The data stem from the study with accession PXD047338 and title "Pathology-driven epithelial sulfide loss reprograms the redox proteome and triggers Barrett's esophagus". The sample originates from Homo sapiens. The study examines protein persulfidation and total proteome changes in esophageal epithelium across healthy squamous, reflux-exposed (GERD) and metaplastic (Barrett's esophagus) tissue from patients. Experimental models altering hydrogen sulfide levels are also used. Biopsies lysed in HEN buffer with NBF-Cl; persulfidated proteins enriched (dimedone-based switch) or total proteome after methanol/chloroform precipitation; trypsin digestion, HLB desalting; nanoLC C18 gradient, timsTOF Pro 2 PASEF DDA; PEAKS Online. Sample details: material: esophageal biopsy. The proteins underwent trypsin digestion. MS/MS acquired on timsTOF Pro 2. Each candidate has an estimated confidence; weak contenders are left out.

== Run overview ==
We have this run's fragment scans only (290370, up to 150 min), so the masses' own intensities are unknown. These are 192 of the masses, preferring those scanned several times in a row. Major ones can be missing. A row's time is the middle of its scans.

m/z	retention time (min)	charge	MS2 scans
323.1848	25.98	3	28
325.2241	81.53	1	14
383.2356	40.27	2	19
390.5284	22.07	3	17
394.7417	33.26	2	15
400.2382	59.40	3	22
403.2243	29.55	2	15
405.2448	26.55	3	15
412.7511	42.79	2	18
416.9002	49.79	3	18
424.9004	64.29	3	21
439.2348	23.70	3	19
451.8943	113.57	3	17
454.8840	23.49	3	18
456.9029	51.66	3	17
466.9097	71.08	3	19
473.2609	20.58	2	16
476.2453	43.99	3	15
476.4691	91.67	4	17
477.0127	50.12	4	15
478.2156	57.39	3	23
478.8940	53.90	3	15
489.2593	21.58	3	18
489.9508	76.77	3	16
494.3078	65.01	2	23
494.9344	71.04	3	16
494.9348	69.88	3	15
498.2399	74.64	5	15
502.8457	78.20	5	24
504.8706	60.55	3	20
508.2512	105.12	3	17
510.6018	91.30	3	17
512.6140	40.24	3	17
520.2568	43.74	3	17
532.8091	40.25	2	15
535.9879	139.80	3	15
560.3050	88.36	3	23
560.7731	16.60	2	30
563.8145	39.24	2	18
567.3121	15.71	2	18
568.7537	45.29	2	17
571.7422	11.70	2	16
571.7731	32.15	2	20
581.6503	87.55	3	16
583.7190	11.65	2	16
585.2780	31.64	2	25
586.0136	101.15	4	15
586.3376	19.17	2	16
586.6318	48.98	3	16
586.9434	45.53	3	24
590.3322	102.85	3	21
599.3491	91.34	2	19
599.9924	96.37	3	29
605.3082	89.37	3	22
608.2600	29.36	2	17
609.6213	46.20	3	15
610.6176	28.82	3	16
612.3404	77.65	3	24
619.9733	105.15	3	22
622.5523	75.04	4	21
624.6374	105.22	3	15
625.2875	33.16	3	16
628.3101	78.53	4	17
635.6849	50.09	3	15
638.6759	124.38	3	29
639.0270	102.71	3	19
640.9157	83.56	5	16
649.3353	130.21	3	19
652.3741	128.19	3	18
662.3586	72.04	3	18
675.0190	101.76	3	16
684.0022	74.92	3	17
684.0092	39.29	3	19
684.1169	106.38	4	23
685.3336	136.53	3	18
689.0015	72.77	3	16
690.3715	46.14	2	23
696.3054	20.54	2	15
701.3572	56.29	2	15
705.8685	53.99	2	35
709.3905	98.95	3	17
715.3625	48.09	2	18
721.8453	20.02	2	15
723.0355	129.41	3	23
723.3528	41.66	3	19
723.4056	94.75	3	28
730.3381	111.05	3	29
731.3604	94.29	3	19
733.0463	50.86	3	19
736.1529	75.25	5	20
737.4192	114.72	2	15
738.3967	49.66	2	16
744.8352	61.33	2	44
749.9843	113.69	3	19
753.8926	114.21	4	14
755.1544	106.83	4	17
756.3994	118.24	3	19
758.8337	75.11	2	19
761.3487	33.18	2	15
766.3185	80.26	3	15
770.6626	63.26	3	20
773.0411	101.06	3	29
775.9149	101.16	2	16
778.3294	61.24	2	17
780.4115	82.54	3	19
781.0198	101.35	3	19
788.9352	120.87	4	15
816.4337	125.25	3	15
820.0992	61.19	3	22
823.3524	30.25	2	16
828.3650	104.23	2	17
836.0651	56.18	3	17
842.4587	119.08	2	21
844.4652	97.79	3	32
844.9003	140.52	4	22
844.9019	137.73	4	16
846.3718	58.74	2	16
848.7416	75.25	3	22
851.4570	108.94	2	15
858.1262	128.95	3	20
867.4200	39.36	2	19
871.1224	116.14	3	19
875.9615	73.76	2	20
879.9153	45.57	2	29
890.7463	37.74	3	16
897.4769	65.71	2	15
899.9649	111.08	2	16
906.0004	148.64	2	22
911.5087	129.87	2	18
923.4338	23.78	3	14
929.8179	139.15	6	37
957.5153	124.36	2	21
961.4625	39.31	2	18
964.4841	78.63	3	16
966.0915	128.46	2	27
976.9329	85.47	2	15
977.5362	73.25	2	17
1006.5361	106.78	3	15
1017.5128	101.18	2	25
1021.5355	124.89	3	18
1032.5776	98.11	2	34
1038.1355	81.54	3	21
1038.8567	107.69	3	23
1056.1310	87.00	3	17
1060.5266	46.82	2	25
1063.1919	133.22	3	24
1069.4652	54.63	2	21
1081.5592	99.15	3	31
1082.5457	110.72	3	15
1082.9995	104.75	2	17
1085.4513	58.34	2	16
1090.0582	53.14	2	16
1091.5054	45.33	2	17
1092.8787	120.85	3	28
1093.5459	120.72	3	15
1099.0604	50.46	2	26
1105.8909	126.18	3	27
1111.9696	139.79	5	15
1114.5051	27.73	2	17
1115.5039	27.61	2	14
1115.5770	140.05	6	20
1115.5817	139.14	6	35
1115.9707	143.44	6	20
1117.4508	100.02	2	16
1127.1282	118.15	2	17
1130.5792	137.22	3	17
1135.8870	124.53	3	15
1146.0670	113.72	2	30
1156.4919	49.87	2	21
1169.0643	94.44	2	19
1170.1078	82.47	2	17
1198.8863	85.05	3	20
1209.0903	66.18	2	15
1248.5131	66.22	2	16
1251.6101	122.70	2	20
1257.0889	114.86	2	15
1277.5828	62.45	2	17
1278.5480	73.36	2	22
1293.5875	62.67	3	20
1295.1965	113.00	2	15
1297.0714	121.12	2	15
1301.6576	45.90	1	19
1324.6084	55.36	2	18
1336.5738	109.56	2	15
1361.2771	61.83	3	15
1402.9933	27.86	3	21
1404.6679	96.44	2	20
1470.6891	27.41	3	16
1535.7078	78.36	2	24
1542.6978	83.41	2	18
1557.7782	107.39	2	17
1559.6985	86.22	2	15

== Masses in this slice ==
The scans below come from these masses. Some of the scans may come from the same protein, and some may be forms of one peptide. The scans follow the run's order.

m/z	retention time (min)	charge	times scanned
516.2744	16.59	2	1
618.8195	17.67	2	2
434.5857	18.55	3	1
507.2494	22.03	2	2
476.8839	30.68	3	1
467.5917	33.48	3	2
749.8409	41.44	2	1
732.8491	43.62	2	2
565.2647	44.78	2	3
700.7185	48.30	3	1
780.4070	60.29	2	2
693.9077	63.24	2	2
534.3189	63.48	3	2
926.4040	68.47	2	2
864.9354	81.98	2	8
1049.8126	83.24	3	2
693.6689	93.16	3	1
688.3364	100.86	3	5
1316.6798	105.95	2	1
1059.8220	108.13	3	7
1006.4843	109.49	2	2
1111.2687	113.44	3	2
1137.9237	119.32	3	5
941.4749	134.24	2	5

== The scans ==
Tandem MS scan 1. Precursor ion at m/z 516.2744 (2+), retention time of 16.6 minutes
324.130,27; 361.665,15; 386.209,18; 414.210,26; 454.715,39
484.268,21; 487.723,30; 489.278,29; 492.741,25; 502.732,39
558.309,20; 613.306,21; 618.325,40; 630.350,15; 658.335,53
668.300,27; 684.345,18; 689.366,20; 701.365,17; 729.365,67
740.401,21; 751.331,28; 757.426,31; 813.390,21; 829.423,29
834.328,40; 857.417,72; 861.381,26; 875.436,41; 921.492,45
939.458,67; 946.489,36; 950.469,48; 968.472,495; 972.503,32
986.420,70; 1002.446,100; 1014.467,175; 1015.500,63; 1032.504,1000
Fragment matches:
| m/z | ion |
|---|---|
| 414.210 | b4+ |
| 618.325 | y5+ |
| 658.335 | b6+ |
| 689.366 | y6+ |
| 701.365 | a7+ |
| 729.365 | b7+ |
| 829.423 | a8+ |
| 857.417 | b8+ |
| 875.436 | y8+ |
Plausible peptides:
* RGEAPFAQR, probability 90%
Protein: Cytochrome c oxidase assembly factor 3 homolog, mitochondrial (COA3, Q9Y2R0)

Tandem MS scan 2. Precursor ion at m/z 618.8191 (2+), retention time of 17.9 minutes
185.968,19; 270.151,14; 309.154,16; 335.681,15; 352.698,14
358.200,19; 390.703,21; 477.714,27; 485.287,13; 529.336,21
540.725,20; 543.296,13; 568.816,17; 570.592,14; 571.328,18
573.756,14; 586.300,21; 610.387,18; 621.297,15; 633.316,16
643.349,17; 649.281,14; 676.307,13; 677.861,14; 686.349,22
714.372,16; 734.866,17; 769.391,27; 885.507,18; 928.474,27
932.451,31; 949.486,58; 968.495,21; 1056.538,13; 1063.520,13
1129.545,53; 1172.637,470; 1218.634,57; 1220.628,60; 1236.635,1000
Fragment matches:
| m/z | ion |
|---|---|
| 571.328 | y5-NH3+ |
| 649.281 | b6+ |
| 686.349 | y6-NH3+ |
| 932.451 | y8-NH3+ |
| 949.486 | y8+ |
| 1236.635 | parent+ |
Plausible peptides:
* VSTVM(+15.99)DTVGRR, probability 60%
Protein: Complex I assembly factor ACAD9, mitochondrial (ACAD9, Q9H845), if the peptide is right

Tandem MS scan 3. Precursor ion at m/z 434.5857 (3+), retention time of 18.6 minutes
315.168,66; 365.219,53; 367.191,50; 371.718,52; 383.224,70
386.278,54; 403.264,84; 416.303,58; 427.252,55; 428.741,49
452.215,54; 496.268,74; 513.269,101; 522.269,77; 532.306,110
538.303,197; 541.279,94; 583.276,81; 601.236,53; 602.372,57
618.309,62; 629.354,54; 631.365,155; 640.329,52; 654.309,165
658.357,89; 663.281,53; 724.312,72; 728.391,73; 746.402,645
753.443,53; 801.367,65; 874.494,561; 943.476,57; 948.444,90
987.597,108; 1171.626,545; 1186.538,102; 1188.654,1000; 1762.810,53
Fragment matches:
| m/z | ion |
|---|---|
| 315.168 | b3+ |
| 403.264 | y3+ |
| 428.741 | y7-H2O++ |
| 532.306 | y4+ |
| 728.391 | y6-H2O+ |
| 746.402 | y6+ |
| 874.494 | y7+ |
| 1171.626 | y10-NH3+ |
| 1188.654 | y10+ |
Plausible peptides:
* LNSIKDVEQKK, probability 99%
Protein: ATP-binding cassette sub-family E member 1 (ABCE1, P61221)

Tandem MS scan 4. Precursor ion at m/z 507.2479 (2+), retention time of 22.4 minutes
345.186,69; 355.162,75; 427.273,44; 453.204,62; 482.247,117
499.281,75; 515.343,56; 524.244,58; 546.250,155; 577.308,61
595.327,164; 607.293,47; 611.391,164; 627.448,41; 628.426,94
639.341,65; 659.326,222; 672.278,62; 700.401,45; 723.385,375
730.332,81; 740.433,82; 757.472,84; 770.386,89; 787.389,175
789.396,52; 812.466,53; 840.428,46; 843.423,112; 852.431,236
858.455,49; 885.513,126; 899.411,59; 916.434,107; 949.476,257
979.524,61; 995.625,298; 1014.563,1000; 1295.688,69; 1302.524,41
Fragment matches:
| m/z | ion |
|---|---|
| 345.186 | y3-CH4SO+ |
| 355.162 | b3+ |
| 482.247 | y4-CH4SO+ |
| 546.250 | y4+ |
| 659.326 | y5+ |
| 787.389 | y6+ |
| 852.431 | y7-CH4SO+ |
| 899.411 | y7-NH3+ |
| 916.434 | y7+ |
Plausible peptides:
* PEQLHSM(+15.99)R, probability 95%
Protein: Cytochrome c oxidase assembly factor 3 homolog, mitochondrial (COA3, Q9Y2R0)

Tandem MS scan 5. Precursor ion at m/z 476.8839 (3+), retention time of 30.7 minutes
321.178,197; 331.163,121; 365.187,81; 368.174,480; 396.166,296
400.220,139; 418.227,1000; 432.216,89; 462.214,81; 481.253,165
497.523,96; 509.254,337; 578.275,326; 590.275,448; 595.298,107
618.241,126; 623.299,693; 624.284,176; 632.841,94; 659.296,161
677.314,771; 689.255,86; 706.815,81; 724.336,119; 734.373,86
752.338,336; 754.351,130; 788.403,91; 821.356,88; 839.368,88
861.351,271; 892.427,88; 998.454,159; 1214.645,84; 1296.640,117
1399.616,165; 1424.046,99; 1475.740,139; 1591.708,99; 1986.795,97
Fragment matches:
| m/z | ion |
|---|---|
| 321.178 | y3+ |
| 368.174 | a3+ |
| 396.166 | b3+ |
| 400.220 | y4-H2O+ |
| 418.227 | y4+ |
| 481.253 | a4+ |
| 509.254 | b4+ |
| 590.275 | y6+ |
| 595.298 | a5+ |
| 623.299 | b5+ |
| 659.296 | y12++ |
| 677.314 | y7+ |
| 752.338 | b6+ |
| 821.356 | b7-H2O+ |
| 839.368 | b7+ |
Plausible peptides:
* (-18.01)-EFHLNESGDPSSK, probability 60%
Protein: Protein SET (SET, Q01105) (or a close relative), if the peptide is right

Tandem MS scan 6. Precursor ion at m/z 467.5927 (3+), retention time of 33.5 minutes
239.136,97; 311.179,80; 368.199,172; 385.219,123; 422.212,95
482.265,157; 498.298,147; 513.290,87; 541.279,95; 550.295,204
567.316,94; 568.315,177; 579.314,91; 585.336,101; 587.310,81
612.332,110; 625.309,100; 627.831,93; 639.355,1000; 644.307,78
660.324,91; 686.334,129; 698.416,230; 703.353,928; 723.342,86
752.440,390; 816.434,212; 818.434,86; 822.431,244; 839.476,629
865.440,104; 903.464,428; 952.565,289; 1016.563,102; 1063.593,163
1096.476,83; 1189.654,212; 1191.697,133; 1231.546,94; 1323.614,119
Fragment matches:
| m/z | ion |
|---|---|
| 368.199 | b3-NH3+ |
| 385.219 | b3+ |
| 482.265 | b9-NH3++ |
| 498.298 | b4+ |
| 567.316 | b5-H2O+ |
| 568.315 | b5-NH3+ |
| 585.336 | b5+ |
| 627.831 | y11-H2O++ |
| 639.355 | y6-CH4SO+ |
| 686.334 | y6-NH3+ |
| 698.416 | b6+ |
| 703.353 | y6+ |
| 752.440 | b7-NH3+ |
| 816.434 | y7+ |
| 903.464 | y8+ |
| 1016.563 | y9+ |
Plausible peptides:
* KQQISLAT(-18.01)QM(+15.99)VR, probability 35%
Protein: T-complex protein 1 subunit epsilon (CCT5, P48643), if the peptide is right

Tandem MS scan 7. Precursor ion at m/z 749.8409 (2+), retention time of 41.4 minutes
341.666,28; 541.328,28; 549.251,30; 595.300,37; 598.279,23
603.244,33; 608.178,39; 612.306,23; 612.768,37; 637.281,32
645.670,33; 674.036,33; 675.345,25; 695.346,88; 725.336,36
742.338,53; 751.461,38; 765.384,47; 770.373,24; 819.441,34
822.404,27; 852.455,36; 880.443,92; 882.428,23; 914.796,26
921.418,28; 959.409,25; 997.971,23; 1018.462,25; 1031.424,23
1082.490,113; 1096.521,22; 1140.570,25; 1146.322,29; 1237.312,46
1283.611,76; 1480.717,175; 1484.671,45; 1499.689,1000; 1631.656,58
Fragment matches:
| m/z | ion |
|---|---|
| 598.279 | y11++ |
| 695.346 | y6+ |
| 880.443 | y8+ |
| 959.409 | b10-NH3+ |
| 1082.490 | y10+ |
Plausible peptides:
* SESLSDNATAFSNR, probability 90%
Protein: Vesicle-associated membrane protein 4 (VAMP4, O75379)

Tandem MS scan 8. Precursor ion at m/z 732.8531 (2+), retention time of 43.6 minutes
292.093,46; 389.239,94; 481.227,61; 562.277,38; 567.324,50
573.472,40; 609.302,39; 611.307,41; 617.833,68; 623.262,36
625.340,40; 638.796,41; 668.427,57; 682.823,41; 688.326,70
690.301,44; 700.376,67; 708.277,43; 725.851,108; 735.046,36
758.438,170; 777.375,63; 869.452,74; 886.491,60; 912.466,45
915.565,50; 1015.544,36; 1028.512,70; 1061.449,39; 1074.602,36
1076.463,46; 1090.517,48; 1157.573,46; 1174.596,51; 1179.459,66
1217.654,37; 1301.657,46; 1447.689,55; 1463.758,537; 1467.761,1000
Fragment matches:
| m/z | ion |
|---|---|
| 292.093 | b3+ |
| 389.239 | y3+ |
| 688.326 | y13-H2O++ |
| 758.438 | y7+ |
| 886.491 | y8+ |
| 1015.544 | y9+ |
| 1076.463 | b11+ |
Plausible peptides:
* AGM(+31.99)SAEQAQGLLEK, probability 40%
Protein: Glutathione S-transferase kappa 1 (GSTK1, Q9Y2Q3), if the peptide is right

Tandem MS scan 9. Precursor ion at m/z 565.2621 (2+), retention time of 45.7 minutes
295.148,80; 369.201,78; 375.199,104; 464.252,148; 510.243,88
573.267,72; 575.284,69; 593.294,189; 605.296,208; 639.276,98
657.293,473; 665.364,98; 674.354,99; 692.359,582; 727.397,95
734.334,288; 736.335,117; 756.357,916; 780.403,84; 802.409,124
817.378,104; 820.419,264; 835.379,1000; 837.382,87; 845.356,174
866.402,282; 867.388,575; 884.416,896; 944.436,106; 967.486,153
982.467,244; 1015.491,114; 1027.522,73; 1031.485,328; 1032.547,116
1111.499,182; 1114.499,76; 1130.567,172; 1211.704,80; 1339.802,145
Fragment matches:
| m/z | ion |
|---|---|
| 295.148 | b2+ |
| 605.296 | y5+ |
| 734.334 | y6+ |
| 817.378 | y7-H2O+ |
| 835.379 | y7+ |
| 982.467 | y8+ |
Plausible peptides:
* FFTEEVDSR, probability 85%
Protein: Complex I assembly factor ACAD9, mitochondrial (ACAD9, Q9H845)

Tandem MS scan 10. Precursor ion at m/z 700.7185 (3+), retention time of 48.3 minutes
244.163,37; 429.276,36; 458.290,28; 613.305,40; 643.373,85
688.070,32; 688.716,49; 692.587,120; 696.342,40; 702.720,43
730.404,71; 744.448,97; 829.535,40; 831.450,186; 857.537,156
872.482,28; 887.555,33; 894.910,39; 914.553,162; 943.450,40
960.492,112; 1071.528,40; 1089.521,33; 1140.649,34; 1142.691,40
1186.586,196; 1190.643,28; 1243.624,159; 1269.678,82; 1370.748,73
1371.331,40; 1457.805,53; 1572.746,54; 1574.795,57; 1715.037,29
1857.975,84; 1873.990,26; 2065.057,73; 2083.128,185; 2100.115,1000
Fragment matches:
| m/z | ion |
|---|---|
| 244.163 | y2+ |
| 429.276 | b8++ |
| 613.305 | y13-H2O++ |
| 643.373 | y7+ |
| 730.404 | y8+ |
| 744.448 | b7+ |
| 829.535 | a8+ |
| 831.450 | y9+ |
| 857.537 | b8+ |
| 914.553 | b9+ |
| 943.450 | y10-NH3+ |
| 960.492 | y10+ |
| 1071.528 | y11-H2O+ |
| 1089.521 | y11+ |
| 1140.649 | b11+ |
| 1186.586 | y12+ |
| 1243.624 | y13+ |
| 1269.678 | b12+ |
| 1370.748 | b13+ |
| 1857.975 | y19-NH3+ |
Plausible peptides:
* KPRPPPALGPEETSASAGLPK, probability 90%
Protein: Protein SET (SET, Q01105)

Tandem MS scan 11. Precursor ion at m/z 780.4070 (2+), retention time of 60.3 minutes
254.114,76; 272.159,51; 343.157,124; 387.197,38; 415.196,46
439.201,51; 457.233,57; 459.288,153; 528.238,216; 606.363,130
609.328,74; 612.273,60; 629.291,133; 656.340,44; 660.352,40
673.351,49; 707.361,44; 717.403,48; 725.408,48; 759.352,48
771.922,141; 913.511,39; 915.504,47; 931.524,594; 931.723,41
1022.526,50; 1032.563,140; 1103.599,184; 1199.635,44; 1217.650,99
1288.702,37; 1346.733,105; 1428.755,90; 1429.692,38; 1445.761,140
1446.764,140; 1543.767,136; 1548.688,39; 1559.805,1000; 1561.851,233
Fragment matches:
| m/z | ion |
|---|---|
| 254.114 | b3-H2O+ |
| 343.157 | b4+ |
| 439.201 | b5-H2O+ |
| 459.288 | y4+ |
| 528.238 | b6+ |
| 606.363 | y5+ |
| 609.328 | y11++ |
| 612.273 | b7-NH3+ |
| 629.291 | b7+ |
| 673.351 | y13++ |
| 707.361 | b14++ |
| 913.511 | y8-H2O+ |
| 931.524 | y8+ |
| 1032.563 | y9+ |
| 1103.599 | y10+ |
| 1199.635 | y11-H2O+ |
| 1217.650 | y11+ |
| 1288.702 | y12+ |
| 1428.755 | y14-H2O+ |
| 1446.764 | y14+ |
| 1559.805 | parent+ |
Plausible peptides:
* (+42.01)-ATGANATPLDFPSKK, probability 99%
Protein: Splicing factor 1 (SF1, Q15637)

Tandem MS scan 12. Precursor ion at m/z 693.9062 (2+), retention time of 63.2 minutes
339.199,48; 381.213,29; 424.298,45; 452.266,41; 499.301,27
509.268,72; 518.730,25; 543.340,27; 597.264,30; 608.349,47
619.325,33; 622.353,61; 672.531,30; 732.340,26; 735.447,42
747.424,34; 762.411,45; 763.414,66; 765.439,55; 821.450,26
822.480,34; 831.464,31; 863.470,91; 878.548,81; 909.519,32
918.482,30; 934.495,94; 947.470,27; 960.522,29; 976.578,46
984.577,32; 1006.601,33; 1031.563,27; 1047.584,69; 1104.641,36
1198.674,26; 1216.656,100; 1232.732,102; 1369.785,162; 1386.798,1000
Fragment matches:
| m/z | ion |
|---|---|
| 381.213 | y3+ |
| 509.268 | y5+ |
| 608.349 | y11-NH3++ |
| 622.353 | y6+ |
| 735.447 | y7+ |
| 878.548 | b8+ |
| 976.578 | y9+ |
| 1006.601 | b10+ |
| 1104.641 | y10+ |
| 1232.732 | y11+ |
| 1386.798 | parent+ |
Plausible peptides:
* PGKQQLLIGAYAK, probability 99%
Protein: T-complex protein 1 subunit eta (CCT7, Q99832)

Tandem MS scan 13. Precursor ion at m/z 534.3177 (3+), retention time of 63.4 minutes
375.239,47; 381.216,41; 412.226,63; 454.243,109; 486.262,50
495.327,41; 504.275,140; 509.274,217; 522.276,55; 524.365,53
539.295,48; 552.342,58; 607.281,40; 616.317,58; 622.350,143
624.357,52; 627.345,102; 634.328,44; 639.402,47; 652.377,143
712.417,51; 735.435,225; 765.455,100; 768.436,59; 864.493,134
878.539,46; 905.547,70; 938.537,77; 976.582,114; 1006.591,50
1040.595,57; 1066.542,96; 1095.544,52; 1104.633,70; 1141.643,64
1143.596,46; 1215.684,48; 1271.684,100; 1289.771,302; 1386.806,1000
Against scan 12, this peptide measures about 214.13 Da heavier. The peaks in common include that scan's y3+, y5+, y6+, y7+, y9+ and y10+.
Fragment matches:
| m/z | ion |
|---|---|
| 381.216 | y3+ |
| 509.274 | y5+ |
| 539.295 | PGKQQ internal |
| 622.350 | y6+ |
| 652.377 | PGKQQL internal |
| 735.435 | y7+ |
| 976.582 | y9+ |
| 1104.633 | y10+ |
| 1289.771 | y12+ |
| 1386.806 | y13+ |
Plausible peptides:
* TIPGKQQLLIGAYAK, probability 99%
Protein: T-complex protein 1 subunit eta (CCT7, Q99832)

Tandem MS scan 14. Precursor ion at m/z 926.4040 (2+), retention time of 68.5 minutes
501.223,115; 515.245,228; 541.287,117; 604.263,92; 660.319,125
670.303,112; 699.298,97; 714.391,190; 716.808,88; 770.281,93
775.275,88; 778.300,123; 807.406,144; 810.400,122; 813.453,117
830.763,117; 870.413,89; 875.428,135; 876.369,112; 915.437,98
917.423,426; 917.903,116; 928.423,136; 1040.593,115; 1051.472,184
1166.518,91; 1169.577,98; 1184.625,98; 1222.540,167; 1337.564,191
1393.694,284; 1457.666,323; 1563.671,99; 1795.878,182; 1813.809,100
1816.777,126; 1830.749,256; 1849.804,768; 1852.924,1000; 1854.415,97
Fragment matches:
| m/z | ion |
|---|---|
| 515.245 | b5+ |
| 660.319 | y5+ |
| 716.808 | y12-H2O++ |
| 807.406 | y6+ |
| 917.903 | parent-NH3++ |
| 1051.472 | y8+ |
| 1222.540 | y10+ |
| 1337.564 | y11+ |
Plausible peptides:
* (+42.01)-SGTNLDGNDEFDEQLR, probability 90%
Protein: 17S U2 SnRNP complex component HTATSF1 (HTATSF1, O43719)

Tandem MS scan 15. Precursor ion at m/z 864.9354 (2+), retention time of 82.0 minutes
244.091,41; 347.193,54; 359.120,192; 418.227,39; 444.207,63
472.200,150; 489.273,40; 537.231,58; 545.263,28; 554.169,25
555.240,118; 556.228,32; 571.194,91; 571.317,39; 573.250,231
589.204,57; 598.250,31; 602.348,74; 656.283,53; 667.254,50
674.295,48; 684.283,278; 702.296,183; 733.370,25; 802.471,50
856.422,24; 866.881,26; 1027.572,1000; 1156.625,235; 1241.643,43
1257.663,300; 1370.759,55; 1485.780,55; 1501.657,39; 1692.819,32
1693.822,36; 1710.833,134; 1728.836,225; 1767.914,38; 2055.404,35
Fragment matches:
| m/z | ion |
|---|---|
| 244.091 | b2+ |
| 347.193 | y3+ |
| 359.120 | b3+ |
| 418.227 | y4+ |
| 444.207 | a4+ |
| 472.200 | b4+ |
| 489.273 | y5+ |
| 555.240 | b5-H2O+ |
| 556.228 | b5-NH3+ |
| 573.250 | b5+ |
| 602.348 | y6+ |
| 674.295 | a6+ |
| 684.283 | b6-H2O+ |
| 702.296 | b6+ |
| 802.471 | y8+ |
| 856.422 | parent-NH3++ |
| 1027.572 | y10+ |
| 1156.625 | y11+ |
| 1257.663 | y12+ |
| 1370.759 | y13+ |
| 1485.780 | y14+ |
Plausible peptides:
* NEDITEPQSILAAAEK, probability 99%
Protein: Glutathione S-transferase kappa 1 (GSTK1, Q9Y2Q3)

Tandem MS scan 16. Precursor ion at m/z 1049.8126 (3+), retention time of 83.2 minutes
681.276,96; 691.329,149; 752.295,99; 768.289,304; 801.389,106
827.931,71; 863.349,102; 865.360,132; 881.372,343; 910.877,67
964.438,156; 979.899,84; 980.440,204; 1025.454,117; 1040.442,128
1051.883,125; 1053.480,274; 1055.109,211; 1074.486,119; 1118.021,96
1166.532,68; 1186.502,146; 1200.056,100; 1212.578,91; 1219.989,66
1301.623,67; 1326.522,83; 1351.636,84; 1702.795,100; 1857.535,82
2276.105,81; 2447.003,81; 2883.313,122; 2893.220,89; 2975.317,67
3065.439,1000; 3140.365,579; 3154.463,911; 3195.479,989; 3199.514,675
Fragment matches: none made
Plausible peptides: unknown

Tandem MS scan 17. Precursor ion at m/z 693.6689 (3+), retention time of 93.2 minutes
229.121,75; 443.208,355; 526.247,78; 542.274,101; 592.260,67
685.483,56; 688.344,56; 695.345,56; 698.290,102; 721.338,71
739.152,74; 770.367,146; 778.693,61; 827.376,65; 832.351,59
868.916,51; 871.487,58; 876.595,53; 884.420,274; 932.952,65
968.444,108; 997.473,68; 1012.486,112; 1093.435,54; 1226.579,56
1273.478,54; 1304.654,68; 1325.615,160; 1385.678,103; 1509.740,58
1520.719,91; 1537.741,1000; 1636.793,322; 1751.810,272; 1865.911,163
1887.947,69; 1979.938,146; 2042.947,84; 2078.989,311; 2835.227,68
Fragment matches:
| m/z | ion |
|---|---|
| 443.208 | b4+ |
| 542.274 | b5+ |
| 932.952 | y14++ |
| 1520.719 | y11-NH3+ |
| 1537.741 | y11+ |
| 1636.793 | y12+ |
| 1751.810 | y13+ |
| 2078.989 | parent+ |
Plausible peptides:
* DVLDVYIEHRLM(+15.99)M(+15.99)EQR, probability 85%
Protein: DNA replication licensing factor MCM7 (MCM7, P33993)

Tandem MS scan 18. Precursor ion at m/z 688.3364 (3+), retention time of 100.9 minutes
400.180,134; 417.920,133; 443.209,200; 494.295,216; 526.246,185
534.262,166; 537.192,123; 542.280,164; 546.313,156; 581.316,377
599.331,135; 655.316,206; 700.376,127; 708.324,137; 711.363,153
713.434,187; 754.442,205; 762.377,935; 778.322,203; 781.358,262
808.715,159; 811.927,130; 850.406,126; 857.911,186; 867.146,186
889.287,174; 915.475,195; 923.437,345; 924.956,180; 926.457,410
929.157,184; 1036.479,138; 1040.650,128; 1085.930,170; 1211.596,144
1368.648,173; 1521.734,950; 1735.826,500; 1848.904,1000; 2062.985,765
Fragment matches:
| m/z | ion |
|---|---|
| 443.209 | b4+ |
| 542.280 | b5+ |
| 915.475 | y7-CH4SO+ |
| 924.956 | y14++ |
| 1521.734 | y11+ |
| 1735.826 | y13+ |
| 1848.904 | y14+ |
Plausible peptides:
* DVLDVYIEHRLMM(+15.99)EQR, probability 45%
* DVLDVYIEHRLM(+15.99)MEQR, probability 35%
The site of the modification is ambiguous.
Protein: DNA replication licensing factor MCM7 (MCM7, P33993), if the peptide is right

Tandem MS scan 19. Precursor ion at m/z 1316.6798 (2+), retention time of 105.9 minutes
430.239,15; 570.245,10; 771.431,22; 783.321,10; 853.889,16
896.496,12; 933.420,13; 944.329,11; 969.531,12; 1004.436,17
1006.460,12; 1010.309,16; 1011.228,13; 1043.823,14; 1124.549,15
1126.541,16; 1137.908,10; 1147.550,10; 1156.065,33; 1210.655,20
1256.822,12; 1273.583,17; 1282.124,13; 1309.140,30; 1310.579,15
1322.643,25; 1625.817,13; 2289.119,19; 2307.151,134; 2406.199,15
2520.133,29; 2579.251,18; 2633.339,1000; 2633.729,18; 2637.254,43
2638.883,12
Fragment matches:
| m/z | ion |
|---|---|
| 1124.549 | y9+ |
| 1322.643 | y11+ |
| 1625.817 | y14+ |
| 2289.119 | y21-H2O+ |
| 2307.151 | y21+ |
| 2406.199 | y22+ |
Plausible peptides:
* LIVPNSNGVITTTPTPPGQYFYPR, probability 60%
Protein: Transcription factor JunB (JUNB, P17275), if the peptide is right

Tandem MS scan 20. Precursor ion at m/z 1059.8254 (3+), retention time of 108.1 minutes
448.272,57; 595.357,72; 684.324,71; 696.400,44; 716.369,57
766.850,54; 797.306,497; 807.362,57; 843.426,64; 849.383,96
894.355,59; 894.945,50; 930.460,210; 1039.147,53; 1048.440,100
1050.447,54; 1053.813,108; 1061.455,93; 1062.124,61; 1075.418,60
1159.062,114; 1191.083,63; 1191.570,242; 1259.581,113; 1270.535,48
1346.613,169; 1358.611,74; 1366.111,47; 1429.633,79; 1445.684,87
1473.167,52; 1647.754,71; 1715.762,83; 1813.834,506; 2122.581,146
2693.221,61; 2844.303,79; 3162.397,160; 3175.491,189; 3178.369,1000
Fragment matches:
| m/z | ion |
|---|---|
| 448.272 | y4+ |
| 696.400 | y6+ |
| 797.306 | b7+ |
| 843.426 | y7+ |
| 894.355 | b8+ |
| 930.460 | y8+ |
| 1048.440 | b10+ |
| 1053.813 | parent-H2O+++ |
| 1191.083 | y23++ |
| 1259.581 | y11+ |
| 1346.613 | y12+ |
| 1358.611 | b13+ |
| 1429.633 | b14+ |
| 1445.684 | y13+ |
| 1647.754 | y15+ |
| 1715.762 | b17-NH3+ |
| 1813.834 | b18-H2O+ |
Plausible peptides:
* FGNSEFDPPGPNVATTTVSDDVSM(+15.99)TFITSK, probability 90%
Protein: Eukaryotic translation initiation factor 3 subunit G (EIF3G, O75821)

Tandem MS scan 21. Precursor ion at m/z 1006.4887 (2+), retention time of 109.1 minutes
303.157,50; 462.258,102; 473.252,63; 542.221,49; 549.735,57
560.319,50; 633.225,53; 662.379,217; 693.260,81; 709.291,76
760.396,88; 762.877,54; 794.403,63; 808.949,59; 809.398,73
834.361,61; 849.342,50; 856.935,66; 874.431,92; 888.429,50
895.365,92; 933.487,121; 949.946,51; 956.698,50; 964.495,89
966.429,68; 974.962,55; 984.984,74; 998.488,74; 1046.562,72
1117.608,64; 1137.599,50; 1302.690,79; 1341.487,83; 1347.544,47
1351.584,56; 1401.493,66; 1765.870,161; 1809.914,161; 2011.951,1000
Fragment matches:
| m/z | ion |
|---|---|
| 462.258 | y4+ |
| 662.379 | y6+ |
| 809.398 | y16++ |
| 874.431 | y17-NH3++ |
| 895.365 | b8+ |
| 933.487 | y9+ |
| 1046.562 | y10+ |
| 1117.608 | y11+ |
| 1302.690 | y13+ |
| 2011.951 | parent+ |
Plausible peptides:
* GW(+3.99)FDAEGQALDGVSISDLK, probability 35%
Protein: Replication protein A 70 kDa DNA-binding subunit (RPA1, P27694), if the peptide is right

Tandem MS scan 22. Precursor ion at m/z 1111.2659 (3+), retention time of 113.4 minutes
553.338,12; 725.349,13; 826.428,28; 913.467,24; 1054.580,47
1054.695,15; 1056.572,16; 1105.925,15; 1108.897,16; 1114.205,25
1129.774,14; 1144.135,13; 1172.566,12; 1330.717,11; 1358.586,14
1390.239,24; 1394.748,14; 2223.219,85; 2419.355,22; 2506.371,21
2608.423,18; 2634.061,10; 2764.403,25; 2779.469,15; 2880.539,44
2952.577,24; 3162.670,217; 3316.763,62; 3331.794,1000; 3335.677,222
Fragment matches:
| m/z | ion |
|---|---|
| 553.338 | b6+ |
| 826.428 | b9+ |
| 913.467 | b10+ |
| 1390.239 | y27++ |
| 2419.355 | y23+ |
| 2506.371 | y24+ |
| 2779.469 | y27+ |
| 2880.539 | y28+ |
| 3331.794 | parent+ |
Plausible peptides:
* GIPLATGDTSPEPELLPGAPLPPPKEVINGNIK, probability 60%
Protein: Eukaryotic translation initiation factor 3 subunit G (EIF3G, O75821), if the peptide is right

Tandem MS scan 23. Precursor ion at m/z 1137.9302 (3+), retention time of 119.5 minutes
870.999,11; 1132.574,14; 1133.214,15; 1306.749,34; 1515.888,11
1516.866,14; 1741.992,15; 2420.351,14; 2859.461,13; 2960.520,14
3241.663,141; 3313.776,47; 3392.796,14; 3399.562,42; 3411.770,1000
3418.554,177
Fragment matches:
| m/z | ion |
|---|---|
| 870.999 | y17++ |
| 1515.888 | y14+ |
| 2859.461 | y27+ |
| 2960.520 | y28+ |
| 3241.663 | y31+ |
| 3411.770 | parent+ |
Plausible peptides:
* GIPLATGDTS(+79.97)PEPELLPGAPLPPPKEVINGNIK, probability 35%
Protein: Eukaryotic translation initiation factor 3 subunit G (EIF3G, O75821), if the peptide is right

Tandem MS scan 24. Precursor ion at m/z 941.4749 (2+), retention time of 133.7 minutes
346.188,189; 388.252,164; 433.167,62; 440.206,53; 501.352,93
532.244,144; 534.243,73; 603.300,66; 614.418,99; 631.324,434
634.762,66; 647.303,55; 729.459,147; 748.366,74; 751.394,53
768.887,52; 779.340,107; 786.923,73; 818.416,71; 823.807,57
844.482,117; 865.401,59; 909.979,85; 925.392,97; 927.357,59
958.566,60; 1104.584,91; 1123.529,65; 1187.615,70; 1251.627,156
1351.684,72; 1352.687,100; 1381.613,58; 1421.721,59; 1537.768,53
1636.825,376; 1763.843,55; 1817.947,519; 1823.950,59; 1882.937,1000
Fragment matches:
| m/z | ion |
|---|---|
| 388.252 | y3+ |
| 532.244 | b5+ |
| 614.418 | y5+ |
| 631.324 | b6+ |
| 729.459 | y6+ |
| 768.887 | y13++ |
| 818.416 | y14++ |
| 844.482 | y7+ |
| 925.392 | b8+ |
| 1251.627 | y10+ |
| 1381.613 | b12+ |
| 1421.721 | y12+ |
Plausible peptides:
* M(+15.99)VVDAVMM(+31.99)LDDLLQLK, probability 60%
* M(+15.99)VVDAVM(+31.99)MLDDLLQLK, probability 25%
The site of the modification is ambiguous.
Protein: T-complex protein 1 subunit eta (CCT7, Q99832)

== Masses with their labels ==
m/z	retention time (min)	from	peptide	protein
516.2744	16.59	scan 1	RGEAPFAQR	COA3
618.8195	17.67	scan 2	VSTVM(+15.99)DTVGRR (uncertain)	ACAD9, if the peptide is right
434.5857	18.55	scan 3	LNSIKDVEQKK	ABCE1
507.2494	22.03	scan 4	PEQLHSM(+15.99)R	COA3
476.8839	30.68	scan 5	(-18.01)-EFHLNESGDPSSK (uncertain)	SET (or a close relative), if the peptide is right
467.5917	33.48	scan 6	KQQISLAT(-18.01)QM(+15.99)VR (only a guess)	CCT5, if the peptide is right
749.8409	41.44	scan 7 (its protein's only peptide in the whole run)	SESLSDNATAFSNR	VAMP4 (rests on one peptide)
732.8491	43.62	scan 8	AGM(+31.99)SAEQAQGLLEK (only a guess)	GSTK1, if the peptide is right
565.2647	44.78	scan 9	FFTEEVDSR	ACAD9
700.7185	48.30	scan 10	KPRPPPALGPEETSASAGLPK	SET
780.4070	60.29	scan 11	(+42.01)-ATGANATPLDFPSKK	SF1
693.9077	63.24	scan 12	PGKQQLLIGAYAK	CCT7
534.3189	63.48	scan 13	TIPGKQQLLIGAYAK	CCT7
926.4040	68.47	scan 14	(+42.01)-SGTNLDGNDEFDEQLR	HTATSF1
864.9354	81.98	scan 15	NEDITEPQSILAAAEK	GSTK1
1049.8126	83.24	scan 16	unlabelled	-
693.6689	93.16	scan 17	DVLDVYIEHRLM(+15.99)M(+15.99)EQR	MCM7
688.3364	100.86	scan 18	DVLDVYIEHRLMM(+15.99)EQR (only a guess)	MCM7, if the peptide is right
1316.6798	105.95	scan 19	LIVPNSNGVITTTPTPPGQYFYPR (uncertain)	JUNB, if the peptide is right
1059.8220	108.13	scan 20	FGNSEFDPPGPNVATTTVSDDVSM(+15.99)TFITSK	EIF3G
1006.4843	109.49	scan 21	GW(+3.99)FDAEGQALDGVSISDLK (only a guess)	RPA1, if the peptide is right
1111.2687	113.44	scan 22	GIPLATGDTSPEPELLPGAPLPPPKEVINGNIK (uncertain)	EIF3G, if the peptide is right
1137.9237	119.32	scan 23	GIPLATGDTS(+79.97)PEPELLPGAPLPPPKEVINGNIK (only a guess)	EIF3G, if the peptide is right
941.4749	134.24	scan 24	M(+15.99)VVDAVMM(+31.99)LDDLLQLK (site uncertain)	CCT7

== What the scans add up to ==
- Scans 1 and 4: 2 peptides of Cytochrome c oxidase assembly factor 3 homolog, mitochondrial (COA3, Q9Y2R0). These scans cover residues 14-22 and 32-39 of its 106 residues.
- Scans 12, 13 and 24: 3 peptides of T-complex protein 1 subunit eta (CCT7, Q99832). These scans cover residues 178-193 and 426-440 of its 543 residues.